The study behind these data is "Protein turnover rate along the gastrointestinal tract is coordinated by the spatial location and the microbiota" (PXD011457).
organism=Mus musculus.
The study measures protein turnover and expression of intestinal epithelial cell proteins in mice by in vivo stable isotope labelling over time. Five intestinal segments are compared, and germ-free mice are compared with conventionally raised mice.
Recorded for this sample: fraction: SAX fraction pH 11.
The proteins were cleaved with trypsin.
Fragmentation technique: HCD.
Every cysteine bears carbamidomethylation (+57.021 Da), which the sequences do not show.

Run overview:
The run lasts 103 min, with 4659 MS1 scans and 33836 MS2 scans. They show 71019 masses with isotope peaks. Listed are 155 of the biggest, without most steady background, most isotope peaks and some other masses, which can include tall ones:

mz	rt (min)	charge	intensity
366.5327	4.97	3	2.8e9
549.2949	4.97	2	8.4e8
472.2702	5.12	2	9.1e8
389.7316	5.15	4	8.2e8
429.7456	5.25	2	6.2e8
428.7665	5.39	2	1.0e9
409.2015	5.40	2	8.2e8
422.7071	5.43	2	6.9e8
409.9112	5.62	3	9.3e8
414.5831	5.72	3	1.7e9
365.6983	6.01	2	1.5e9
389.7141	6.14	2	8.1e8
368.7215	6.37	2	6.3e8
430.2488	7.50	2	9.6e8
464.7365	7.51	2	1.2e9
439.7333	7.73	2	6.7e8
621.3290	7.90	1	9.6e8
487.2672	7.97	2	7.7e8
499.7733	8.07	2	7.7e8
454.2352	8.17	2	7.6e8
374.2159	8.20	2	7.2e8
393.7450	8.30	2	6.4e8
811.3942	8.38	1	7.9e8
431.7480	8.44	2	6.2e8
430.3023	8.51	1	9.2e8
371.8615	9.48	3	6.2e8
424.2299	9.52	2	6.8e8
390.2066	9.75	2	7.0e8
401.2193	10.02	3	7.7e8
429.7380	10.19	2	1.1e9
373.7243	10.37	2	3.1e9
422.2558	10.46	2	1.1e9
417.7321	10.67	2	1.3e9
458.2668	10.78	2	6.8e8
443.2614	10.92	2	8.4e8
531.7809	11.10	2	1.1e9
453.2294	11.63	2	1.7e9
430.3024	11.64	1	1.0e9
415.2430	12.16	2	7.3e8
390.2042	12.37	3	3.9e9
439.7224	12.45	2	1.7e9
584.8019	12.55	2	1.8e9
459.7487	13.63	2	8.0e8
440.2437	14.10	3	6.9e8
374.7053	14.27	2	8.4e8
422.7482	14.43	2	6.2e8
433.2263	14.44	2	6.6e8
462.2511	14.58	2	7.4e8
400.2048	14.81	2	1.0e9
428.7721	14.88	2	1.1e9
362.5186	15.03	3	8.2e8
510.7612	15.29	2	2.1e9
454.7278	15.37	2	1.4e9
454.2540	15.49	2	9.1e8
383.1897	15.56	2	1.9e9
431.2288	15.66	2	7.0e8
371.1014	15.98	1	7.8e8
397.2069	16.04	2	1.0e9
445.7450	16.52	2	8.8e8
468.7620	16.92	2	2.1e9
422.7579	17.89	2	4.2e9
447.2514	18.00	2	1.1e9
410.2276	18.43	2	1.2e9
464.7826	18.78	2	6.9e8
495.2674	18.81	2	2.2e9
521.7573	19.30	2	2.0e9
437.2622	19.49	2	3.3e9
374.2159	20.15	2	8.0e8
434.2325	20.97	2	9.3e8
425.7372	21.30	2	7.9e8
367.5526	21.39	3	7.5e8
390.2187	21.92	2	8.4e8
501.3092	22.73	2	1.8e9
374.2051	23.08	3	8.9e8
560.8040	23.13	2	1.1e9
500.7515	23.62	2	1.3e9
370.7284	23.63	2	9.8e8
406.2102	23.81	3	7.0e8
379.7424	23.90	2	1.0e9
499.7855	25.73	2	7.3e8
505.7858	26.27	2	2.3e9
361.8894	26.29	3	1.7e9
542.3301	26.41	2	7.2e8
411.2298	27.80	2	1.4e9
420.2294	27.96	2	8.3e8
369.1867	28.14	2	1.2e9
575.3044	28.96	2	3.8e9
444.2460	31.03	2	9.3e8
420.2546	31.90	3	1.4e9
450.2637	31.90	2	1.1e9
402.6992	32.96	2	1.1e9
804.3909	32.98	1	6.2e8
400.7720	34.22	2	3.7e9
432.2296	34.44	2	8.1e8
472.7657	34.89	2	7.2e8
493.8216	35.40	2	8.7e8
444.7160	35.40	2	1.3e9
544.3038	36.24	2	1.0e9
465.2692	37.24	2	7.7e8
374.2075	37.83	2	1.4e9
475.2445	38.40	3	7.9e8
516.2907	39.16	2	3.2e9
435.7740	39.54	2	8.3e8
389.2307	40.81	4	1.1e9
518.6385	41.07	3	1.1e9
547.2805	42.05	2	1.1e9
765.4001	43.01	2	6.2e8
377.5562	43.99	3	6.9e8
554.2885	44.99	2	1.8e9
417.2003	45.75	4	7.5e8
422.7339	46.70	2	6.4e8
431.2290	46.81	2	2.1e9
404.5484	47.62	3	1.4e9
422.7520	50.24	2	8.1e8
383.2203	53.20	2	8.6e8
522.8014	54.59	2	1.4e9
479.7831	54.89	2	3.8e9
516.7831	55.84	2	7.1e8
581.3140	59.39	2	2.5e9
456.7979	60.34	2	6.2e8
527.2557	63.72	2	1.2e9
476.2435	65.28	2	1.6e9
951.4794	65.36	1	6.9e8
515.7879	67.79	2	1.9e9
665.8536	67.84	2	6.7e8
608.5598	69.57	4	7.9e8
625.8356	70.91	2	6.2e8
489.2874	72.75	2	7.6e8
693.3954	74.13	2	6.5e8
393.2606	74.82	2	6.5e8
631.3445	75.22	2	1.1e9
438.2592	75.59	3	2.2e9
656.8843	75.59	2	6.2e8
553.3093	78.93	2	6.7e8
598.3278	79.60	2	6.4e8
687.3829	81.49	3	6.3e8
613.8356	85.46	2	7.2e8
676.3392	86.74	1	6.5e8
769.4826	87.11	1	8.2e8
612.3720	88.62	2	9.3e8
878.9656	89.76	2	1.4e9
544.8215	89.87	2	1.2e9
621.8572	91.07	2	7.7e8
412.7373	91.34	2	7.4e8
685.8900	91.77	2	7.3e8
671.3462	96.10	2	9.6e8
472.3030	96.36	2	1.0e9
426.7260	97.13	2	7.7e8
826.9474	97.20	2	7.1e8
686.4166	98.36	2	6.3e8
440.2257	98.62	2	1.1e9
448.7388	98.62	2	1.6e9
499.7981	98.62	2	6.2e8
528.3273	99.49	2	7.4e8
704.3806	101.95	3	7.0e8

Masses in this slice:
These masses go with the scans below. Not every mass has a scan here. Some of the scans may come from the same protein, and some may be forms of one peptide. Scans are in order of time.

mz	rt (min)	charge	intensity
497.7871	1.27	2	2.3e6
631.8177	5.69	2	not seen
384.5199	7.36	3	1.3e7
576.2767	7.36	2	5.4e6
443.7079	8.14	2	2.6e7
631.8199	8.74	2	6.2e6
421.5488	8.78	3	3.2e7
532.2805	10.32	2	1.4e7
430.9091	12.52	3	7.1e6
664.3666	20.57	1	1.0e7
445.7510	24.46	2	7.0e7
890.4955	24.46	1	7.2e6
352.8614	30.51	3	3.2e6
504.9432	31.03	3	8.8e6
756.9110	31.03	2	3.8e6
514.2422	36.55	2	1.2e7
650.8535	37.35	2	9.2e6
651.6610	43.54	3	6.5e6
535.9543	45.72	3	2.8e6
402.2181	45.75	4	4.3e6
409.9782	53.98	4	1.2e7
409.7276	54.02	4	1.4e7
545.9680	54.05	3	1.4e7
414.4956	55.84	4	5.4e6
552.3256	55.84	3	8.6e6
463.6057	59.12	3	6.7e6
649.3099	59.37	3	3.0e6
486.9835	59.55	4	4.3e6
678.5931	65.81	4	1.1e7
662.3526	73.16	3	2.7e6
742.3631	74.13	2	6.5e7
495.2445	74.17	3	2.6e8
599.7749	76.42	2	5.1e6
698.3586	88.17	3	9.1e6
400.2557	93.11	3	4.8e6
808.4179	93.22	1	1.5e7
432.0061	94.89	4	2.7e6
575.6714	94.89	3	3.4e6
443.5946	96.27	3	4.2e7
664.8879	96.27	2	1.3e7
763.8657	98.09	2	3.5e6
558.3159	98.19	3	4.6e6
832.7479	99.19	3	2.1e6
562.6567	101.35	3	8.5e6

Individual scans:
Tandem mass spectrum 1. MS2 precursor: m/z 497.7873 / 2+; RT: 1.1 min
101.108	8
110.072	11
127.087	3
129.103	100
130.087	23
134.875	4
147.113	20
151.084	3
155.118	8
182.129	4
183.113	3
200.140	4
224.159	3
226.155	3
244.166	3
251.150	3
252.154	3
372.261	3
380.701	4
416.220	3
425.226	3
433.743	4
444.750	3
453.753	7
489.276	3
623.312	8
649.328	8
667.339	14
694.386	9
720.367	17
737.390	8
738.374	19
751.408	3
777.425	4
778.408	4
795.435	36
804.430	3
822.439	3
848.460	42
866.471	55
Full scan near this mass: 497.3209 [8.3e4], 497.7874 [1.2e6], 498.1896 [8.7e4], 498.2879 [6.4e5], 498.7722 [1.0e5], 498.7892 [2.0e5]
First choice: KEHDLKPK [0.90]
Peak identities: a1 at 101.108; immonium H at 110.072; y1-H2O at 129.103; y1-NH3 at 130.087; y1 at 147.113; y2-H2O at 226.155; y2 at 244.166; y3 at 372.261; b7-NH3++ at 416.220; y7-NH3++ at 425.226; y7++ at 433.743; precursor-NH3++ at 489.276; b5 at 623.312; b6 at 751.408; b7 at 848.460; y7 at 866.471

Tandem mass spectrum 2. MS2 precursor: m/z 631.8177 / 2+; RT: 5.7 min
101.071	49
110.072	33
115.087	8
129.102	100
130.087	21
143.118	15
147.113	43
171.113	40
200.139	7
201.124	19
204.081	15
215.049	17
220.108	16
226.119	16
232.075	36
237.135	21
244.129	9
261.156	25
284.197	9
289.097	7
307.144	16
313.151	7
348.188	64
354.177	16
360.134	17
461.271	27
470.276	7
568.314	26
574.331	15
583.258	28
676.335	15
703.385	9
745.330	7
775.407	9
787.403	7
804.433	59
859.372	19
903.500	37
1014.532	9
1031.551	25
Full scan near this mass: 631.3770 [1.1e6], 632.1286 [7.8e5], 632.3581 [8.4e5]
First choice: ACQVTQSRNAK [0.99]
Peak identities: immonium Q at 101.071; y1-H2O at 129.102; y1-NH3 at 130.087; y1 at 147.113; y2-H2O at 200.139; y2-NH3 at 201.124; a2 at 204.081; b2 at 232.075; b3 at 360.134; y6 at 703.385; y7-NH3 at 787.403; y7 at 804.433; y8 at 903.500; y9-NH3 at 1014.532; y9 at 1031.551

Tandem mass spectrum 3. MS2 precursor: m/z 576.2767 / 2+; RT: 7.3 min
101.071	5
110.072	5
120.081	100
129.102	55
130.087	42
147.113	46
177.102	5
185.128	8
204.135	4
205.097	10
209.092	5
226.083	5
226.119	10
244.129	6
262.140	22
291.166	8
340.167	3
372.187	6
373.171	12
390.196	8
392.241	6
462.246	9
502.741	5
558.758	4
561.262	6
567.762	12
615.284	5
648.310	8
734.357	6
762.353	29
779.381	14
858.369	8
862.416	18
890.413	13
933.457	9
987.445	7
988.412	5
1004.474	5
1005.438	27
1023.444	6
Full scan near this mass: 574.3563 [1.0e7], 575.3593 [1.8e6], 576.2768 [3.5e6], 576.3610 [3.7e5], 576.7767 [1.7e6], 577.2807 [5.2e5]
First choice: FGTREGNQDK [0.99]
Peak identities: immonium Q at 101.071; immonium F at 120.081; y1-H2O at 129.102; y1-NH3 at 130.087; y1 at 147.113; a2 at 177.102; b2 at 205.097; y2-H2O at 244.129; y2 at 262.140; y3-H2O at 372.187; y3-NH3 at 373.171; y3 at 390.196; b4 at 462.246; y9++ at 502.741; y5 at 561.262; precursor-NH3++ at 567.762; b6 at 648.310; a7 at 734.357; b7 at 762.353; a8 at 862.416; b8 at 890.413; b9-NH3 at 988.412; y9 at 1004.474; b9 at 1005.438

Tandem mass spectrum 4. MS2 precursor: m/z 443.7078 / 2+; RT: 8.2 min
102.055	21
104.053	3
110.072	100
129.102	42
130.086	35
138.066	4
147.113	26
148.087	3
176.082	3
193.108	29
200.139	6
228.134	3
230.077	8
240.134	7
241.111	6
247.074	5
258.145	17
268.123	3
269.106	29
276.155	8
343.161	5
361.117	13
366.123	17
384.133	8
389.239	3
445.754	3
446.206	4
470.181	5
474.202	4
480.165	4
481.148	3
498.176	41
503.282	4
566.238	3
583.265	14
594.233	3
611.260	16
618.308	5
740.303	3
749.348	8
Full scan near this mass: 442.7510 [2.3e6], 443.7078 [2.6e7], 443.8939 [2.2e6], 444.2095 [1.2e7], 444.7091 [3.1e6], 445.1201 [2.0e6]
First choice: HMDNLEK [0.99]
Peak identities: immonium E at 102.055; immonium M at 104.053; immonium H at 110.072; y1-H2O at 129.102; y1-NH3 at 130.086; y1 at 147.113; internal-NL-CO at 200.139; internal-NL at 228.134; internal-DN at 230.077; a2 at 241.111; internal-MD at 247.074; y2-H2O at 258.145; b2 at 269.106; y2 at 276.155; internal-DNL at 343.161; internal-MDN at 361.117; b3-H2O at 366.123; b3 at 384.133; y3 at 389.239; a4 at 470.181; internal-MDNL at 474.202; b4-H2O at 480.165; b4-NH3 at 481.148; b4 at 498.176; y4 at 503.282; a5 at 583.265; b5-NH3 at 594.233; b5 at 611.260; y5 at 618.308; b6 at 740.303; y6 at 749.348

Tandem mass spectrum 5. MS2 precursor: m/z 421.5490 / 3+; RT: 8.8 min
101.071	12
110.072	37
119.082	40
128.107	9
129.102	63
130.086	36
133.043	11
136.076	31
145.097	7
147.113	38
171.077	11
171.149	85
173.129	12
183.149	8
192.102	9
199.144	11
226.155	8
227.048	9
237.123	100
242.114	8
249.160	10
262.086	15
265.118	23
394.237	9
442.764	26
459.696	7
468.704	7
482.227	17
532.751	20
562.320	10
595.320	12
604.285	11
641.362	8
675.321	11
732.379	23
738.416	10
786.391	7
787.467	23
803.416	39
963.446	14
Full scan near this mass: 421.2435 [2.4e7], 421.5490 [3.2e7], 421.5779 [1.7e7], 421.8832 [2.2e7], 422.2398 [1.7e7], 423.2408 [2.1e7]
First choice: VVTCAHRYEK [0.99]
Peak identities: immonium H at 110.072; y1-H2O at 129.102; y1-NH3 at 130.086; immonium C(cam) at 133.043; immonium Y at 136.076; y1 at 147.113; a2 at 171.149; b2 at 199.144; internal-TC at 262.086; y7++ at 482.227; y8++ at 532.751; y4 at 595.320; y5 at 732.379; y6-NH3 at 786.391; y6 at 803.416; y7 at 963.446

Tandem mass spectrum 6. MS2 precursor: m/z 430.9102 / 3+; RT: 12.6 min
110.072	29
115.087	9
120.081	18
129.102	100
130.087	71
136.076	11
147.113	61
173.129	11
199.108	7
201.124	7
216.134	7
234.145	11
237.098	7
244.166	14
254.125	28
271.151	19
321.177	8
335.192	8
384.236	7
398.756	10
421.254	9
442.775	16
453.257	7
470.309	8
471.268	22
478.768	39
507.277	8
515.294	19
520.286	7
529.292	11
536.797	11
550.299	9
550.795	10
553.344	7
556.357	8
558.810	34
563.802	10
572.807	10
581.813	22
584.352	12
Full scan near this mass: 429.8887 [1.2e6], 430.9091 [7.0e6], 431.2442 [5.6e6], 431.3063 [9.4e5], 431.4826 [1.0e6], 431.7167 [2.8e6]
First choice: NRISITRDTSK [0.99]
Peak identities: y1-H2O at 129.102; y1-NH3 at 130.087; y1 at 147.113; internal-IS-CO at 173.129; internal-IS at 201.124; y2-H2O at 216.134; y2 at 234.145; b2-NH3 at 254.125; b2 at 271.151; y3 at 335.192; b3 at 384.236; b7++ at 421.254; b4-H2O at 453.257; internal-RISI at 470.309; b4 at 471.268; b8++ at 478.768; b9-H2O++ at 520.286; b9++ at 529.292; a5 at 556.357; b10-H2O++ at 563.802; b10++ at 572.807; b5 at 584.352

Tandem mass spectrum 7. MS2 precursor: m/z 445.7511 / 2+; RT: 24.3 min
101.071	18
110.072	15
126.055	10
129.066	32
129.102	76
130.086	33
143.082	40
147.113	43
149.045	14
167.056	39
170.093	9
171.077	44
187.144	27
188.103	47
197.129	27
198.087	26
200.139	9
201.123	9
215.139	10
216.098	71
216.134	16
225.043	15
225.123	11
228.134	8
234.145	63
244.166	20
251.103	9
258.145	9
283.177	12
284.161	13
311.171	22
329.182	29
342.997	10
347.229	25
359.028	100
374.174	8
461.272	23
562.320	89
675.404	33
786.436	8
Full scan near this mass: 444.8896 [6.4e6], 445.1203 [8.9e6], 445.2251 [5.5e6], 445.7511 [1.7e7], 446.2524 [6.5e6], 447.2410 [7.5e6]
First choice: NTITNLSK [0.99]
Peak identities: y1-H2O at 129.102; y1-NH3 at 130.086; y1 at 147.113; internal-TI-CO at 187.144; a2 at 188.103; internal-TI-H2O at 197.129; b2-H2O at 198.087; internal-NL-CO at 200.139; internal-LS at 201.123; internal-TI at 215.139; b2 at 216.098; y2-H2O at 216.134; internal-NL at 228.134; y2 at 234.145; b3-H2O at 311.171; b3 at 329.182; y3 at 347.229; y4 at 461.272; y5 at 562.320; y6 at 675.404

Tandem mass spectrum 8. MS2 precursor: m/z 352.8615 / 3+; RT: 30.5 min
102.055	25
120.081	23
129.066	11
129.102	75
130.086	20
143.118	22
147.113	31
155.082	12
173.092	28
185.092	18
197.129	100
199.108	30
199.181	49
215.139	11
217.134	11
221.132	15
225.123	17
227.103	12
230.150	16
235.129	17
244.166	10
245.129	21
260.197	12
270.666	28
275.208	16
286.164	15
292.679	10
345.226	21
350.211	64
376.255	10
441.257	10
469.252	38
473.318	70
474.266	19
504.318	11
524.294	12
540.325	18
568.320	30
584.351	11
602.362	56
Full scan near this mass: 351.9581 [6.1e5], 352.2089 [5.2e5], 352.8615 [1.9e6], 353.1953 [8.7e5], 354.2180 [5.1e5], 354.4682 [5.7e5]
First choice: ELDPEGLRK [0.98]
Peak identities: a1 at 102.055; y1-H2O at 129.102; y1-NH3 at 130.086; y1 at 147.113; a2 at 215.139; b2-H2O at 225.123; y5-H2O++ at 292.679; y6++ at 350.211; y4 at 473.318; y5-H2O at 584.351; y5 at 602.362

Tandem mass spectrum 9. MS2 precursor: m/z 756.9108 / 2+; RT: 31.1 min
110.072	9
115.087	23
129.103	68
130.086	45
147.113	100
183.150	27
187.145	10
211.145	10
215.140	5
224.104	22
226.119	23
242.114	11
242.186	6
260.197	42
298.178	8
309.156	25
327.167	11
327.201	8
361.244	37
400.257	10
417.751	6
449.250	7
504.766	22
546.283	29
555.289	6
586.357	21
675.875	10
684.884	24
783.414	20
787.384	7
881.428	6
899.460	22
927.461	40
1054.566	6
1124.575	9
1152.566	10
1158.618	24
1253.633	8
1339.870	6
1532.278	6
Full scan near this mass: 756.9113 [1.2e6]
First choice: GSPLSNRQSPQTLK [0.99]
Peak identities: y1-H2O at 129.103; y1-NH3 at 130.086; y1 at 147.113; internal-PL-CO at 183.150; internal-TL-CO at 187.145; internal-PL at 211.145; internal-TL at 215.140; b3-H2O at 224.104; internal-PQ at 226.119; b3 at 242.114; y2-H2O at 242.186; y2 at 260.197; internal-SPL at 298.178; internal-PQT-H2O at 309.156; internal-PQT at 327.167; y3 at 361.244; y5 at 586.357; y12-H2O++ at 675.875; y12++ at 684.884; b9 at 927.461; y9-NH3 at 1054.566; a11 at 1124.575; b11 at 1152.566; y10 at 1158.618; b12 at 1253.633

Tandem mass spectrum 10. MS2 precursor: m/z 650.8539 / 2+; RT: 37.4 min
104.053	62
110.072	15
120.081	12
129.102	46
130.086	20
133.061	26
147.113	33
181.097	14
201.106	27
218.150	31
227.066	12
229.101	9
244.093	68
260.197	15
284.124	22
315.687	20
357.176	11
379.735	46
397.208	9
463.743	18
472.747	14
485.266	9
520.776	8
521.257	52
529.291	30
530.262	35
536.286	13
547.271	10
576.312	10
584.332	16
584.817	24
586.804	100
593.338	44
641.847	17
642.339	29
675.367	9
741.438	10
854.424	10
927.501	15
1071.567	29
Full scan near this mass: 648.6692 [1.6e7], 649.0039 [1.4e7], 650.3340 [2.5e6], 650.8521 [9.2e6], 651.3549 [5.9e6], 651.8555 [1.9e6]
First choice: DQLADARRDLK [0.99]
Peak identities: y1-H2O at 129.102; y1-NH3 at 130.086; y1 at 147.113; b2-NH3 at 227.066; b2 at 244.093; y2 at 260.197; b3 at 357.176; y6++ at 379.735; b8++ at 463.743; b9++ at 521.257; y10-H2O++ at 584.332; y10++ at 593.338; precursor-H2O++ at 641.847; precursor-NH3++ at 642.339; y6-NH3 at 741.438; y8-NH3 at 927.501

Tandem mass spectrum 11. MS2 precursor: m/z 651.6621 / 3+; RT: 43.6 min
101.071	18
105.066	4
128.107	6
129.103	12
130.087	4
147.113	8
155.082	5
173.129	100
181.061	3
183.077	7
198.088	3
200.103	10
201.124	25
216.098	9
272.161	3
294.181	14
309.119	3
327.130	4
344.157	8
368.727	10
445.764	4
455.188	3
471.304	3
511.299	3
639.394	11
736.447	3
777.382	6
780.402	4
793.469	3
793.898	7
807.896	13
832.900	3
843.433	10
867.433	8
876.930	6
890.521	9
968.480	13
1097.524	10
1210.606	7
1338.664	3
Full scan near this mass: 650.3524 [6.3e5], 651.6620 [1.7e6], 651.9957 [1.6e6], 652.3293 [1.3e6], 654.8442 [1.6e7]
First choice: TVAQSQQLETSSQRDFK [0.99]
Peak identities: immonium Q at 101.071; y1-H2O at 129.103; y1-NH3 at 130.087; y1 at 147.113; a2 at 173.129; internal-QS-H2O at 198.088; internal-AQ at 200.103; b2 at 201.124; internal-QS at 216.098; b3 at 272.161; y2 at 294.181; internal-QSQ at 344.157; y13++ at 777.382; y6 at 780.402; y14-NH3++ at 832.900; y7 at 867.433; y15++ at 876.930; y8 at 968.480; y9 at 1097.524; y10 at 1210.606; y11 at 1338.664

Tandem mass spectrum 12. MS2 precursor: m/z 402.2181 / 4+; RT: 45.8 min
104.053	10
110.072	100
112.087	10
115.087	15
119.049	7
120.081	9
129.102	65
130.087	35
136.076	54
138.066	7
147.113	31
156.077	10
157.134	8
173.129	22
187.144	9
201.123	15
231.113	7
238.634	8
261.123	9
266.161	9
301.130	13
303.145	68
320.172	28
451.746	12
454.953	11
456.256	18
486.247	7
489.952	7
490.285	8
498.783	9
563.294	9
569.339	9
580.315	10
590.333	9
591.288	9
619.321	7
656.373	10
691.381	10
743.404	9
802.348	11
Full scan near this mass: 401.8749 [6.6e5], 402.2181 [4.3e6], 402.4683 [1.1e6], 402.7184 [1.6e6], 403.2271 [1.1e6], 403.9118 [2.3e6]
First choice: YRPSSLARLDYHK [0.90]
Peak identities: immonium H at 110.072; immonium R-NH3 at 112.087; y1-H2O at 129.102; y1-NH3 at 130.087; immonium Y at 136.076; y1 at 147.113; internal-SL-CO at 173.129; internal-SL at 201.123; y2-H2O at 266.161; internal-YH at 301.130; b2-NH3 at 303.145; b2 at 320.172; y7++ at 451.746; internal-ARLD at 456.256; b4-H2O at 486.247; a5 at 563.294; b10++ at 580.315; b5 at 591.288

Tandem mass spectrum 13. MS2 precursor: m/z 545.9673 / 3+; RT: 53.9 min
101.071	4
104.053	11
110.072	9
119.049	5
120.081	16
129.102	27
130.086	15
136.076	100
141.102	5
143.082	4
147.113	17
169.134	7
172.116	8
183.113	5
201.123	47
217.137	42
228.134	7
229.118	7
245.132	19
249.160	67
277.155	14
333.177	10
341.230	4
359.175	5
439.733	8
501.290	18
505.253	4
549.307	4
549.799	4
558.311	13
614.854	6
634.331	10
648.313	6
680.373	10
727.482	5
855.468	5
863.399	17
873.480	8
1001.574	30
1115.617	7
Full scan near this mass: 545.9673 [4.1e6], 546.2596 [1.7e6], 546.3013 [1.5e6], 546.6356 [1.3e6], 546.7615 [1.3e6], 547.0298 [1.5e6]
First choice: YIMLNPSSRIKGEK [0.90]
Peak identities: immonium M at 104.053; y1-H2O at 129.102; y1-NH3 at 130.086; immonium Y at 136.076; y1 at 147.113; internal-IM-CO at 217.137; internal-LN at 228.134; internal-IM at 245.132; a2 at 249.160; b2 at 277.155; y3 at 333.177; internal-MLN at 359.175; y9++ at 501.290; y10-H2O++ at 549.307; y10-NH3++ at 549.799; y10++ at 558.311; y11++ at 614.854; y12++ at 680.373; y9 at 1001.574; y10 at 1115.617

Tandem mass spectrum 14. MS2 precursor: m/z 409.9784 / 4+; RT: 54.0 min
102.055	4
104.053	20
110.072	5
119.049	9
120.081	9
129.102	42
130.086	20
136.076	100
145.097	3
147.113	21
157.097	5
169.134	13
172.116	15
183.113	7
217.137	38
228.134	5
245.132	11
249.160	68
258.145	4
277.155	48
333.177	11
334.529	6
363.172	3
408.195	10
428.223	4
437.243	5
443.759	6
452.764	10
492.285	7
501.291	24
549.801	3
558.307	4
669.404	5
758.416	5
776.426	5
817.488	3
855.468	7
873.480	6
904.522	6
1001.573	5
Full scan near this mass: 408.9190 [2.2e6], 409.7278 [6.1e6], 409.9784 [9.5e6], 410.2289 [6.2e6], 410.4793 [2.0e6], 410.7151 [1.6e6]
First choice: YIMLNPSSRIKGEK via the M+1 peak [0.99]
Peak identities: immonium E at 102.055; immonium M at 104.053; y1-H2O at 129.102; y1-NH3 at 130.086; immonium Y at 136.076; y1 at 147.113; internal-IM-CO at 217.137; internal-LN at 228.134; internal-IM at 245.132; a2 at 249.160; y2-H2O at 258.145; b2 at 277.155; y3 at 333.177; y9+++ at 334.529; b3 at 408.195; internal-PSSR at 428.223; y8-H2O++ at 443.759; y8++ at 452.764; y9-H2O++ at 492.285; y9++ at 501.291; y10-NH3++ at 549.801; y10++ at 558.307; internal-PSSRIK at 669.404; y7 at 817.488; y8 at 904.522; y9 at 1001.573

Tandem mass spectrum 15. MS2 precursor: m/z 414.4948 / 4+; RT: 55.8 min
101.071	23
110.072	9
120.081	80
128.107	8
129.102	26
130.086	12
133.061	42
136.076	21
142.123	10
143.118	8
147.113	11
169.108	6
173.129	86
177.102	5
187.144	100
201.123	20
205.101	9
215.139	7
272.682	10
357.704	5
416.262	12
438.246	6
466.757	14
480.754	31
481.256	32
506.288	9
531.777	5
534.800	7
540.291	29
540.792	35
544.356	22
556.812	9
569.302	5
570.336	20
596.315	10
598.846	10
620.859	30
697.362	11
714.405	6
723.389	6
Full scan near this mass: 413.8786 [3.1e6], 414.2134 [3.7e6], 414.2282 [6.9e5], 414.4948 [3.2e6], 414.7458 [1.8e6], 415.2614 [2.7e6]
First choice: TITVTPNRIDLRQK [0.90]
Peak identities: immonium Q at 101.071; y1-H2O at 129.102; y1-NH3 at 130.086; y1 at 147.113; a2 at 187.144; b2 at 215.139; y4++ at 272.682; y4 at 544.356; y9++ at 570.336; internal-PNRID at 596.315; y10++ at 620.859

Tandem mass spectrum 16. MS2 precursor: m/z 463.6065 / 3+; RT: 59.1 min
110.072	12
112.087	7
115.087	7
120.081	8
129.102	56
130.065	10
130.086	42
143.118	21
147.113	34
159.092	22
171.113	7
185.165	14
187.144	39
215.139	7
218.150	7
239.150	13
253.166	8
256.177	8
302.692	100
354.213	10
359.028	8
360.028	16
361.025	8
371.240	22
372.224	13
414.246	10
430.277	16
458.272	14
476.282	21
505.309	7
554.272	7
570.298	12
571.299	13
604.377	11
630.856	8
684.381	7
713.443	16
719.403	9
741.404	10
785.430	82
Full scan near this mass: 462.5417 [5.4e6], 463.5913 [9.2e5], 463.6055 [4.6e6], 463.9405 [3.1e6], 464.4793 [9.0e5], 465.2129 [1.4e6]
First choice: TIRIWDVRTTK [0.99]
Peak identities: immonium R-NH3 at 112.087; y1-H2O at 129.102; y1-NH3 at 130.086; y1 at 147.113; immonium W at 159.092; a2 at 187.144; b2 at 215.139; internal-VR at 256.177; y5++ at 302.692; b3-NH3 at 354.213; b3 at 371.240; internal-VRTT at 458.272; y4 at 505.309; internal-RIWD at 571.299; y5 at 604.377; y6 at 719.403; b6 at 785.430

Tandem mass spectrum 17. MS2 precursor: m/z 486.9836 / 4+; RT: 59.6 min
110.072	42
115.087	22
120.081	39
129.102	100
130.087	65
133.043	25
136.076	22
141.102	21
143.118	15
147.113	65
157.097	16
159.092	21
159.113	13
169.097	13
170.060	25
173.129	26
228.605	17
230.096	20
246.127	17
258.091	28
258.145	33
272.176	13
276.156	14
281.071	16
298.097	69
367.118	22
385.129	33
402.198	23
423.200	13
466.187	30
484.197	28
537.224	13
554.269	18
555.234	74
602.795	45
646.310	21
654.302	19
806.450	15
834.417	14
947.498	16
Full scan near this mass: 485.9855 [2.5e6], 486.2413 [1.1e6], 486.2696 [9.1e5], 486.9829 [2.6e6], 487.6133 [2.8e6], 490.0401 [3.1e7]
First choice: CHSVAVSPCIERCLEK [0.99]
Peak identities: immonium H at 110.072; y1-H2O at 129.102; y1-NH3 at 130.087; a1 at 133.043; y1 at 147.113; internal-PC-CO at 230.096; internal-PC at 258.091; y2-H2O at 258.145; y2 at 276.156; b2 at 298.097; b3-H2O at 367.118; b3 at 385.129; y9+++ at 402.198; b4-H2O at 466.187; b4 at 484.197; b5-H2O at 537.224; y8++ at 554.269; b5 at 555.234; y9++ at 602.795; y10++ at 646.310; b6 at 654.302; y6 at 834.417; y7 at 947.498

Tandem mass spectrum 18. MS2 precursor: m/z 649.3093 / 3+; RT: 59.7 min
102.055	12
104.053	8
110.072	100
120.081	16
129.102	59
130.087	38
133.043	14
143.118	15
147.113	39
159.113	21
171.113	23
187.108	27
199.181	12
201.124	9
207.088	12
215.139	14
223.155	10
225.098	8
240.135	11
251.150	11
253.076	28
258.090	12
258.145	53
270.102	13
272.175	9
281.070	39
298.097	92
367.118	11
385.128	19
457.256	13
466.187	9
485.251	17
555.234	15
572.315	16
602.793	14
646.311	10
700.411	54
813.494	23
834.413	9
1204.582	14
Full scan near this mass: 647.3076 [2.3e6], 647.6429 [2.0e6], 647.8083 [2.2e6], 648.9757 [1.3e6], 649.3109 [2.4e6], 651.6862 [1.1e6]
First choice: CHSVAVSPCIERCLEK via the M+1 peak [0.90]
Peak identities: immonium E at 102.055; immonium H at 110.072; y1-H2O at 129.102; y1-NH3 at 130.087; a1 at 133.043; internal-VA-CO at 143.118; y1 at 147.113; internal-SV-CO at 159.113; internal-VA at 171.113; internal-SV at 187.108; internal-HS-H2O at 207.088; internal-HS at 225.098; internal-PC at 258.090; y2-H2O at 258.145; a2 at 270.102; b2 at 298.097; b3-H2O at 367.118; b3 at 385.128; b4-H2O at 466.187; b5 at 555.234; y9++ at 602.793; y10++ at 646.311; y6 at 834.413; y9 at 1204.582

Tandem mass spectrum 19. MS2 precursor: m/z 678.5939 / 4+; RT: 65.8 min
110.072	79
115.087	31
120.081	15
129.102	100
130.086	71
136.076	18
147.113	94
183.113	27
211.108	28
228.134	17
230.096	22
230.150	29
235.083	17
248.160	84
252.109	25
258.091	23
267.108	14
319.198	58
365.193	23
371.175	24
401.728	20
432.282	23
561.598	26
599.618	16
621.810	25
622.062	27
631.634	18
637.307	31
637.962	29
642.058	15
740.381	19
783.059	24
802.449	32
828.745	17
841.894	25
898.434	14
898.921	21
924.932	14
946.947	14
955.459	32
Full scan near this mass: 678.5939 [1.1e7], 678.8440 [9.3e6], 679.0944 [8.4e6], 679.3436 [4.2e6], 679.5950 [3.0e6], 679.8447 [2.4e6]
First choice: INHEGEVNRARYMPQNPCIIATK [0.90]
Peak identities: immonium H at 110.072; y1-H2O at 129.102; y1-NH3 at 130.086; immonium Y at 136.076; y1 at 147.113; b2-NH3 at 211.108; b2 at 228.134; internal-PC-CO at 230.096; y2-H2O at 230.150; y2 at 248.160; internal-NH at 252.109; internal-PC at 258.091; internal-HE at 267.108; y3 at 319.198; b3 at 365.193; internal-PCI at 371.175; y7++ at 401.728; y4 at 432.282; y21++++ at 621.810; y21++++ isotope at 622.062; b16+++ at 637.307; y20+++ at 783.059; y7 at 802.449; y21+++ at 828.745; b15++ at 898.434; b16-NH3++ at 946.947; b16++ at 955.459

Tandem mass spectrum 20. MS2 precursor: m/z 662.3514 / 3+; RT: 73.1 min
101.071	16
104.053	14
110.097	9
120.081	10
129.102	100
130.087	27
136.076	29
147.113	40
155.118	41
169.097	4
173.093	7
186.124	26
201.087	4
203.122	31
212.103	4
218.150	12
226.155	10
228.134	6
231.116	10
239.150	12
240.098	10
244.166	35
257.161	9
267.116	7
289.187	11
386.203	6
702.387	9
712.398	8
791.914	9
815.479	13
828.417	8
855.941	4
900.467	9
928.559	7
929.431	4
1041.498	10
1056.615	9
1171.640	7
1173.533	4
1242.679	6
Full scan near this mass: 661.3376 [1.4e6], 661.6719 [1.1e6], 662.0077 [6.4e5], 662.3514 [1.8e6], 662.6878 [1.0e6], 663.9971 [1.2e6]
First choice: GKAEQQTADQLLARADAAK [0.99]
Peak identities: immonium Q at 101.071; b3-H2O++ at 120.081; y1-H2O at 129.102; y1-NH3 at 130.087; y1 at 147.113; b2-NH3 at 169.097; b2 at 186.124; y2 at 218.150; b3-H2O at 239.150; b3 at 257.161; y3 at 289.187; b4 at 386.203; y7 at 702.387; y15-NH3++ at 791.914; y8 at 815.479; y16-H2O++ at 855.941; y17++ at 900.467; y9 at 928.559; b9 at 929.431; y10 at 1056.615; y11 at 1171.640; y12 at 1242.679

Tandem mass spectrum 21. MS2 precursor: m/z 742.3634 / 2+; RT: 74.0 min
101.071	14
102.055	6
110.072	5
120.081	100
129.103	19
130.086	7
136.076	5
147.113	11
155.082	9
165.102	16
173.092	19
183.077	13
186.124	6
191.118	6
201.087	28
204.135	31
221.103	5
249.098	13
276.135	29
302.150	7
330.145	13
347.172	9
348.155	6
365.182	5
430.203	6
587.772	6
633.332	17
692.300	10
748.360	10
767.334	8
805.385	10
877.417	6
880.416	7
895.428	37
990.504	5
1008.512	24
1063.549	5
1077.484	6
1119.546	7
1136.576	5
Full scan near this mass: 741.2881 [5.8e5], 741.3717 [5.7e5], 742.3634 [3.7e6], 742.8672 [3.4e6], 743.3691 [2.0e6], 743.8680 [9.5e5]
First choice: EAFQLFDRTGDGK [0.99]
Peak identities: immonium Q at 101.071; a1 at 102.055; immonium F at 120.081; y1-H2O at 129.103; y1-NH3 at 130.086; y1 at 147.113; a2 at 173.092; b2-H2O at 183.077; y2-H2O at 186.124; b2 at 201.087; y2 at 204.135; internal-FQ at 276.135; b3-H2O at 330.145; internal-AFQ at 347.172; b3 at 348.155; internal-DRTG at 430.203; y6 at 633.332; y7 at 748.360; y8-H2O at 877.417; y8 at 895.428; y9-H2O at 990.504; y9 at 1008.512; y10-NH3 at 1119.546; y10 at 1136.576

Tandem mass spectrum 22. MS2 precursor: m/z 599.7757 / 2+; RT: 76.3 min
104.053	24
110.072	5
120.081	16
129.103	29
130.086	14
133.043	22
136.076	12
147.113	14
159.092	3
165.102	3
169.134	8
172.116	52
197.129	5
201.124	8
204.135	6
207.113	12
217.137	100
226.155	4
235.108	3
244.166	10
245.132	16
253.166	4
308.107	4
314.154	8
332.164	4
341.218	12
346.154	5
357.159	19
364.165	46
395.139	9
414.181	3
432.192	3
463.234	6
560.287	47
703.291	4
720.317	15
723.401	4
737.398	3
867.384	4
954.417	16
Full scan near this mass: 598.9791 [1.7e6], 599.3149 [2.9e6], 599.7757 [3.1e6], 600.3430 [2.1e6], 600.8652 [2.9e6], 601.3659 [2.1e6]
First choice: MISFCPVCGK [0.99]
Peak identities: immonium M at 104.053; immonium F at 120.081; y1-H2O at 129.103; y1-NH3 at 130.086; immonium C(cam) at 133.043; y1 at 147.113; internal-PV-CO at 169.134; internal-PV at 197.129; internal-IS at 201.124; y2 at 204.135; internal-SF-CO at 207.113; a2 at 217.137; internal-SF at 235.108; b2 at 245.132; internal-FC at 308.107; b3-H2O at 314.154; b3 at 332.164; y3-H2O at 346.154; internal-CPV at 357.159; y3 at 364.165; internal-SFC at 395.139; internal-PVCG at 414.181; y4 at 463.234; y5 at 560.287; y6-NH3 at 703.291; y6 at 720.317; y7 at 867.384; y8 at 954.417

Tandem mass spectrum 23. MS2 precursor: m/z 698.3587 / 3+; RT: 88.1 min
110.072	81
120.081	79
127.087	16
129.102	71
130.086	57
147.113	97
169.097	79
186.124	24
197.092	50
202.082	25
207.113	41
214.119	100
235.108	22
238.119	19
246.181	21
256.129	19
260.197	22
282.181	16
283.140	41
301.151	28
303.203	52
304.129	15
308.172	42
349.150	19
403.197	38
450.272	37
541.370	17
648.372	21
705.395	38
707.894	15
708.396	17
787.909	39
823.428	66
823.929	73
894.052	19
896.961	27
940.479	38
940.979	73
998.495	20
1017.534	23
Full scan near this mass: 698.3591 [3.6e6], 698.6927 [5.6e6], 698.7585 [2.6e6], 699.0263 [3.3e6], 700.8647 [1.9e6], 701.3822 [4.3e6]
First choice: VNSFACLRQPSQGPTFGVK [0.99]
Peak identities: immonium F at 120.081; y1-H2O at 129.102; y1-NH3 at 130.086; y1 at 147.113; a2 at 186.124; b2-NH3 at 197.092; internal-NS at 202.082; internal-SF-CO at 207.113; b2 at 214.119; internal-SF at 235.108; internal-GPT-H2O at 238.119; y2 at 246.181; internal-GPT at 256.129; b3-H2O at 283.140; b3 at 301.151; y3 at 303.203; internal-NSF at 349.150; internal-GPTF at 403.197; y4 at 450.272; y6 at 648.372; y7 at 705.395; y13++ at 707.894; y13++ isotope at 708.396; y14++ at 787.909; y15++ at 823.428; y15++ isotope at 823.929; y16++ at 896.961; y17++ at 940.479; y17++ isotope at 940.979; y10 at 1017.534

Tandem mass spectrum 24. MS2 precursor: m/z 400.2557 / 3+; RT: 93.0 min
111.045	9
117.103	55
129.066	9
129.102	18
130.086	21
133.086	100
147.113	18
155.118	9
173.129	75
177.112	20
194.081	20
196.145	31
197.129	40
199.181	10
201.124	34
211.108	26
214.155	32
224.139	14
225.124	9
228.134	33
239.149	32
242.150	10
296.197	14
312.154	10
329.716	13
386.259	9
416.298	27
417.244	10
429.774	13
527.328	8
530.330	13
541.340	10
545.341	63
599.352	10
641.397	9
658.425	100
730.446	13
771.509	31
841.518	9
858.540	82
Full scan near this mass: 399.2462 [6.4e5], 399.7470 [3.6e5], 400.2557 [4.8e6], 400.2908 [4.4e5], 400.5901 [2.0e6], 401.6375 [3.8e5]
First choice: VQLSLLERLK [0.99]
Peak identities: y1-H2O at 129.102; y1-NH3 at 130.086; y1 at 147.113; internal-LS-CO at 173.129; internal-LS at 201.124; b2-NH3 at 211.108; internal-QL-CO at 214.155; b2 at 228.134; internal-QL at 242.150; y5++ at 329.716; y6++ at 386.259; y3 at 416.298; y7++ at 429.774; y4-H2O at 527.328; b5 at 541.340; y4 at 545.341; y5-NH3 at 641.397; y5 at 658.425; y6 at 771.509; y7-NH3 at 841.518; y7 at 858.540

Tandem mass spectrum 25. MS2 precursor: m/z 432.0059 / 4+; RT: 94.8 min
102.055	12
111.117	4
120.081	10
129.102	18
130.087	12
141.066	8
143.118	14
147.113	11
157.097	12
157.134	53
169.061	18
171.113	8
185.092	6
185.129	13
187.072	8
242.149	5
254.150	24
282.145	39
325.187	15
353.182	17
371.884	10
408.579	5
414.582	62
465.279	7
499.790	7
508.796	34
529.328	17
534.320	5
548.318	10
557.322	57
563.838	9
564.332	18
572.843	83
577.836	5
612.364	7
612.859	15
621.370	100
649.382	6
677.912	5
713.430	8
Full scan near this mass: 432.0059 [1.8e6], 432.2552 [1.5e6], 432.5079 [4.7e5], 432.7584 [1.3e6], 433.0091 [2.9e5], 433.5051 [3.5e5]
First choice: EGLALPSTLARRLAEK [0.90]
Peak identities: a1 at 102.055; y1-H2O at 129.102; y1-NH3 at 130.087; internal-GL-CO at 143.118; y1 at 147.113; internal-PS-CO at 157.097; internal-LA-CO at 157.134; b2-H2O at 169.061; internal-GL at 171.113; internal-PS at 185.092; internal-LA at 185.129; b2 at 187.072; internal-GLA at 242.149; b3-H2O at 282.145; b4-H2O at 353.182; y11+++ at 414.582; y9++ at 529.328; y10-H2O++ at 563.838; y10-NH3++ at 564.332; y10++ at 572.843; y11-H2O++ at 612.364; y11-NH3++ at 612.859; y11++ at 621.370; y12++ at 677.912; y13++ at 713.430

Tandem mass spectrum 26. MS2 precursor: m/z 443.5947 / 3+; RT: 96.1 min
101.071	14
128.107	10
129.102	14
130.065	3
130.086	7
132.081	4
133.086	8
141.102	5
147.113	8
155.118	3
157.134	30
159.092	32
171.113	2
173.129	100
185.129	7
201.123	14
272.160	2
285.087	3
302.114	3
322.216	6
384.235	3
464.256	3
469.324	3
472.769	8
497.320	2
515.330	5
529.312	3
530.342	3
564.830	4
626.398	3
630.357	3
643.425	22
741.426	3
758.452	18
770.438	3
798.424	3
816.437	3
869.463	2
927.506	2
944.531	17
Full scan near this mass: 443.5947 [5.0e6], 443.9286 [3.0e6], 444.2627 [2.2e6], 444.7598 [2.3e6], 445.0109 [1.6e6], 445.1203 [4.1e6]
First choice: TVALWDLRNLK [0.99]
Peak identities: y1-H2O at 129.102; y1-NH3 at 130.086; y1 at 147.113; internal-AL-CO at 157.134; immonium W at 159.092; internal-VA at 171.113; a2 at 173.129; internal-AL at 185.129; b2 at 201.123; b3 at 272.160; internal-WD at 302.114; y5++ at 322.216; internal-LRN at 384.235; y7-NH3++ at 464.256; y7++ at 472.769; internal-LRNL at 497.320; y8++ at 529.312; y4 at 530.342; y9++ at 564.830; y5-NH3 at 626.398; y5 at 643.425; y6-NH3 at 741.426; y6 at 758.452; y7-NH3 at 927.506; y7 at 944.531

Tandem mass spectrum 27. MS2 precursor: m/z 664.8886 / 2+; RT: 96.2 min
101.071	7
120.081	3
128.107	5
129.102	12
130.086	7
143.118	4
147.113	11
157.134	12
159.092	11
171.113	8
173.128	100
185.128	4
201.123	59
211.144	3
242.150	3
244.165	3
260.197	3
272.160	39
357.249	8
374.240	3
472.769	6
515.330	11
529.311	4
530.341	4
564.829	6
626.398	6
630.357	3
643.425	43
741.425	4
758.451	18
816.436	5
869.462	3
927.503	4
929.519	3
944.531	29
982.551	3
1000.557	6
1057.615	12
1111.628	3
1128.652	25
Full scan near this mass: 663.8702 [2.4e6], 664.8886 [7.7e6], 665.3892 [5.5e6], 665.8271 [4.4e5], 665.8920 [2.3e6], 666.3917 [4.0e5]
The same neutral mass as scan 26, in a different charge state and at about the same time. Recurring here: that scan's y1, y4, y5, y6, y7, y7++, y8++ and y9++.
First choice: TVALWDLRNLK [0.99]
Peak identities: y1-H2O at 129.102; y1-NH3 at 130.086; internal-VA-CO at 143.118; y1 at 147.113; internal-AL-CO at 157.134; immonium W at 159.092; internal-VA at 171.113; a2 at 173.128; internal-AL at 185.128; b2 at 201.123; a3 at 244.165; y2 at 260.197; b3 at 272.160; y3 at 374.240; y7++ at 472.769; y8++ at 529.311; y4 at 530.341; y9++ at 564.829; y5-NH3 at 626.398; y5 at 643.425; y6-NH3 at 741.425; y6 at 758.451; y7-NH3 at 927.503; y7 at 944.531; y8 at 1057.615; y9-NH3 at 1111.628; y9 at 1128.652

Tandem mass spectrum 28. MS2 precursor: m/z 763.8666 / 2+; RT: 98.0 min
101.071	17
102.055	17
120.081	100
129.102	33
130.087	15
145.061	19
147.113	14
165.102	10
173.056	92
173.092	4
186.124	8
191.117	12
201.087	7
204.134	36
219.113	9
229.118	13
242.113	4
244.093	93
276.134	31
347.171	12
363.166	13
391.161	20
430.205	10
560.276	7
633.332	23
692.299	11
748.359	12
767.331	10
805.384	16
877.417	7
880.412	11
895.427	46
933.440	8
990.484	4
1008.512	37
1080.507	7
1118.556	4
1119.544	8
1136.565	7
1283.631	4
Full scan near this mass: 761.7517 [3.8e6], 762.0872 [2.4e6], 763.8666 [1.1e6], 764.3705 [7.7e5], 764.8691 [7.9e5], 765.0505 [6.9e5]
Compared with scan 21, this peptide measures about 43.01 Da heavier. Shared peaks include scan 21's y1, y2, y6, y7, y8, y9 and y10. Moved by the same mass: scan 21's b2 to 244.093, b3 to 391.161.
First choice: [+43.0058]-EAFQLFDRTGDGK [0.90]
Peak identities: immonium Q at 101.071; immonium E at 102.055; immonium F at 120.081; y1-H2O at 129.102; y1-NH3 at 130.087; a1 at 145.061; y1 at 147.113; b1 at 173.056; y2-H2O at 186.124; internal-AF-CO at 191.117; y2 at 204.134; internal-AF at 219.113; b2 at 244.093; internal-FQ at 276.134; internal-AFQ at 347.171; a3 at 363.166; b3 at 391.161; internal-DRTG at 430.205; y10-NH3++ at 560.276; y6 at 633.332; y7 at 748.359; y8-H2O at 877.417; y8 at 895.427; y9 at 1008.512; y10-H2O at 1118.556; y10-NH3 at 1119.544; y10 at 1136.565; y11 at 1283.631

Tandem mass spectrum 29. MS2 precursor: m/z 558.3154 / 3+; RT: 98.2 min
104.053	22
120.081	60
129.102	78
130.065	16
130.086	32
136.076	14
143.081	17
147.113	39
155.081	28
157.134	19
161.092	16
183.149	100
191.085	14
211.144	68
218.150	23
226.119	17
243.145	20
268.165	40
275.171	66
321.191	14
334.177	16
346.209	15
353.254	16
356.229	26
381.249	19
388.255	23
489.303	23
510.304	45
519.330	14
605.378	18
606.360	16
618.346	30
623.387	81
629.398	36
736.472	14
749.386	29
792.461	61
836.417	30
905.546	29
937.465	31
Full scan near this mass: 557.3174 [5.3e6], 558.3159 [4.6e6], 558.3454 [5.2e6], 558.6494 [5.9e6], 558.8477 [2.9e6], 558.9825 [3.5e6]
First choice: NKLPGLITSMETIGAK [0.99]
Peak identities: immonium M at 104.053; y1-H2O at 129.102; y1-NH3 at 130.086; y1 at 147.113; internal-PG at 155.081; internal-LP-CO at 183.149; internal-LP at 211.144; y2 at 218.150; b2-NH3 at 226.119; b2 at 243.145; internal-LPG at 268.165; y3 at 275.171; b3 at 356.229; internal-LPGL at 381.249; y4 at 388.255; y5 at 489.303; b5 at 510.304; b6-H2O at 605.378; b6-NH3 at 606.360; y6 at 618.346; b6 at 623.387; b7 at 736.472; y7 at 749.386; y8 at 836.417; y9 at 937.465

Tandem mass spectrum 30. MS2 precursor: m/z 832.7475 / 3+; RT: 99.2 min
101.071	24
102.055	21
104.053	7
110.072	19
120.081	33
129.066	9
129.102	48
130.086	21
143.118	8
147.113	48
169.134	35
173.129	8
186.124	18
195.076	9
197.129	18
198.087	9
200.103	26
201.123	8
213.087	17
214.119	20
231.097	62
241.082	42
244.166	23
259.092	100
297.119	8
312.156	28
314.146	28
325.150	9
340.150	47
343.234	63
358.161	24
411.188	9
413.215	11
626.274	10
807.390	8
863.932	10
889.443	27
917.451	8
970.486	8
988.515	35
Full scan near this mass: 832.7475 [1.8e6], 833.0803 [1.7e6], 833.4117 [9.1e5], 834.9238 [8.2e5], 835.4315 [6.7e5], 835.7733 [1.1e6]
First choice: EEVAQNVISMGNHVVQMEGTPVK [0.90]
Peak identities: immonium Q at 101.071; a1 at 102.055; immonium M at 104.053; immonium H at 110.072; y1-H2O at 129.102; y1-NH3 at 130.086; y1 at 147.113; internal-PV-CO at 169.134; internal-IS-CO at 173.129; internal-NV-CO at 186.124; internal-PV at 197.129; internal-AQ at 200.103; internal-IS at 201.123; internal-NV at 214.119; a2 at 231.097; b2-H2O at 241.082; b2 at 259.092; internal-AQN at 314.146; b3-H2O at 340.150; y3 at 343.234; b3 at 358.161; b4-H2O at 411.188; internal-VAQN at 413.215; y15++ at 807.390; y16++ at 863.932; y8 at 889.443; b9 at 970.486; y9 at 988.515

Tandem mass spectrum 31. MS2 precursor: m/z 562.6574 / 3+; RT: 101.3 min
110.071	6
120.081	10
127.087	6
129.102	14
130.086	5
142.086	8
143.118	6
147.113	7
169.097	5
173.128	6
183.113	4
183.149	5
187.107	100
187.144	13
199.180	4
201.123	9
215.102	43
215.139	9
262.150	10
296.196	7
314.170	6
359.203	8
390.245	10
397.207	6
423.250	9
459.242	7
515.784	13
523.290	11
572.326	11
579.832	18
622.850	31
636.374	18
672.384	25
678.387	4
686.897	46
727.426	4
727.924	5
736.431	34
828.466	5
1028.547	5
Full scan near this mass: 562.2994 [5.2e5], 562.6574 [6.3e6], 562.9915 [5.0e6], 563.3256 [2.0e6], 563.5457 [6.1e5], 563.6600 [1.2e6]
First choice: DVVTLLAEGLRESRK [0.99]
Peak identities: y1-H2O at 129.102; y1-NH3 at 130.086; y1 at 147.113; internal-VT-CO at 173.128; internal-VT-H2O at 183.113; a2 at 187.107; internal-TL-CO at 187.144; internal-VT at 201.123; b2 at 215.102; internal-TL at 215.139; b3 at 314.170; y3 at 390.245; b4-H2O at 397.207; y7++ at 423.250; y9++ at 523.290; y10++ at 579.832; y11++ at 636.374; y12-NH3++ at 678.387; y12++ at 686.897; y13-H2O++ at 727.426; y13-NH3++ at 727.924; y13++ at 736.431; y7-NH3 at 828.466; y9-NH3 at 1028.547

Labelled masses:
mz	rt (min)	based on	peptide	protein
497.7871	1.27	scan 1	KEHDLKPK	Mrpl52
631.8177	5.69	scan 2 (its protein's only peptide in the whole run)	ACQVTQSRNAK	Drap1 (rests on one peptide)
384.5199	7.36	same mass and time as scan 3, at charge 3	FGTREGNQDK	Itga6
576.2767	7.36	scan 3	FGTREGNQDK	Itga6
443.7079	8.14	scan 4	HMDNLEK	Itga6
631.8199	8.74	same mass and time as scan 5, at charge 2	VVTCAHRYEK	Itga6
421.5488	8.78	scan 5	VVTCAHRYEK	Itga6
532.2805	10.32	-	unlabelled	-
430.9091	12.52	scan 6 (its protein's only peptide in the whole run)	NRISITRDTSK	Igh (rests on one peptide)
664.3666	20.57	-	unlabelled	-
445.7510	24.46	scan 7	NTITNLSK	Top1
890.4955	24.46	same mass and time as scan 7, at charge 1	NTITNLSK	Top1
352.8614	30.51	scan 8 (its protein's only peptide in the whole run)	ELDPEGLRK	Os9 (rests on one peptide)
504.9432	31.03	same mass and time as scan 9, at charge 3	GSPLSNRQSPQTLK	Vrk3
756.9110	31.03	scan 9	GSPLSNRQSPQTLK	Vrk3
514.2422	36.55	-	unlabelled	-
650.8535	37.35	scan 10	DQLADARRDLK	Top1
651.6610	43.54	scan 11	TVAQSQQLETSSQRDFK	Rfc3
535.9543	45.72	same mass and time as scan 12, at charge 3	YRPSSLARLDYHK	Rfc3
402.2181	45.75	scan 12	YRPSSLARLDYHK	Rfc3
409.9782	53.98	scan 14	YIMLNPSSRIKGEK via the M+1 peak	Top1
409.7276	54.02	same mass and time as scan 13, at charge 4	YIMLNPSSRIKGEK	Top1
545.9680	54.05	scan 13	YIMLNPSSRIKGEK	Top1
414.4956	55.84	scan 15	TITVTPNRIDLRQK	Itga6
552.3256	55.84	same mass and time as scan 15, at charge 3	TITVTPNRIDLRQK	Itga6
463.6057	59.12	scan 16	TIRIWDVRTTK	Thoc3
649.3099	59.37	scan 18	CHSVAVSPCIERCLEK via the M+1 peak	Nmi
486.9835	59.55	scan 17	CHSVAVSPCIERCLEK	Nmi
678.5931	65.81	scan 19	INHEGEVNRARYMPQNPCIIATK	Rbbp4
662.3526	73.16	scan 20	GKAEQQTADQLLARADAAK	Lamc1
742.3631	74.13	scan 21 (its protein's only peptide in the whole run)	EAFQLFDRTGDGK	Myl6 (rests on one peptide)
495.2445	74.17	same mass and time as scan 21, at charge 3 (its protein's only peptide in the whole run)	EAFQLFDRTGDGK	Myl6 (rests on one peptide)
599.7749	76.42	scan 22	MISFCPVCGK	Vrk3
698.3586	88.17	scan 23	VNSFACLRQPSQGPTFGVK	Mthfd1l
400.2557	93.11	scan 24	VQLSLLERLK	Mthfd1l
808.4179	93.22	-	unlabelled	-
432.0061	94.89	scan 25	EGLALPSTLARRLAEK	Rfc3
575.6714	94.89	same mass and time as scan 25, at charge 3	EGLALPSTLARRLAEK	Rfc3
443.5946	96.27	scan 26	TVALWDLRNLK	Rbbp4 (or a close relative)
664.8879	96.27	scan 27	TVALWDLRNLK	Rbbp4 (or a close relative)
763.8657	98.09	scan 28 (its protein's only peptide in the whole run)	[+43.0058]-EAFQLFDRTGDGK	Myl6 (rests on one peptide)
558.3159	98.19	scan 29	NKLPGLITSMETIGAK	Exoc7
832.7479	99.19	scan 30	EEVAQNVISMGNHVVQMEGTPVK	Nmi
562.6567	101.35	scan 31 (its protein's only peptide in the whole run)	DVVTLLAEGLRESRK	Bckdk (rests on one peptide)

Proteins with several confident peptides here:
- Scans 3, 4, 5 and 15: 4 peptides of Integrin alpha-6 (Itga6, Q61739). These scans cover residues 128-137, 473-486, 642-651 and 1071-1077 of its 1091 residues.
- Scans 7, 10, 13 and 14: 3 peptides of DNA topoisomerase 1 (Top1, Q04750). These scans cover residues 294-301, 428-441 and 658-668 of its 767 residues.
- Scans 9 and 22: 2 peptides of Serine/threonine-protein kinase VRK3 (Vrk3, Q8K3G5). These scans cover residues 1-10 and 107-120 of its 453 residues.
- Scans 11, 12 and 25: 3 peptides of Replication factor C subunit 3 (Rfc3, Q8R323). These scans cover residues 8-20, 114-130 and 203-218 of its 356 residues.
- Scans 17, 18 and 30: 2 peptides of N-myc-interactor (Nmi, O35309). These scans cover residues 113-135 and 231-246 of its 314 residues.
- Scans 19, 26 and 27: 2 peptides of Histone-binding protein RBBP4 (Rbbp4, Q60972). These scans cover residues 121-143 and 297-307 of its 425 residues. 1 of the peptides could also come from a close relative.
- Scans 23 and 24: 2 peptides of Monofunctional C1-tetrahydrofolate synthase, mitochondrial (Mthfd1l, Q3V3R1). These scans cover residues 397-406 and 445-463 of its 977 residues.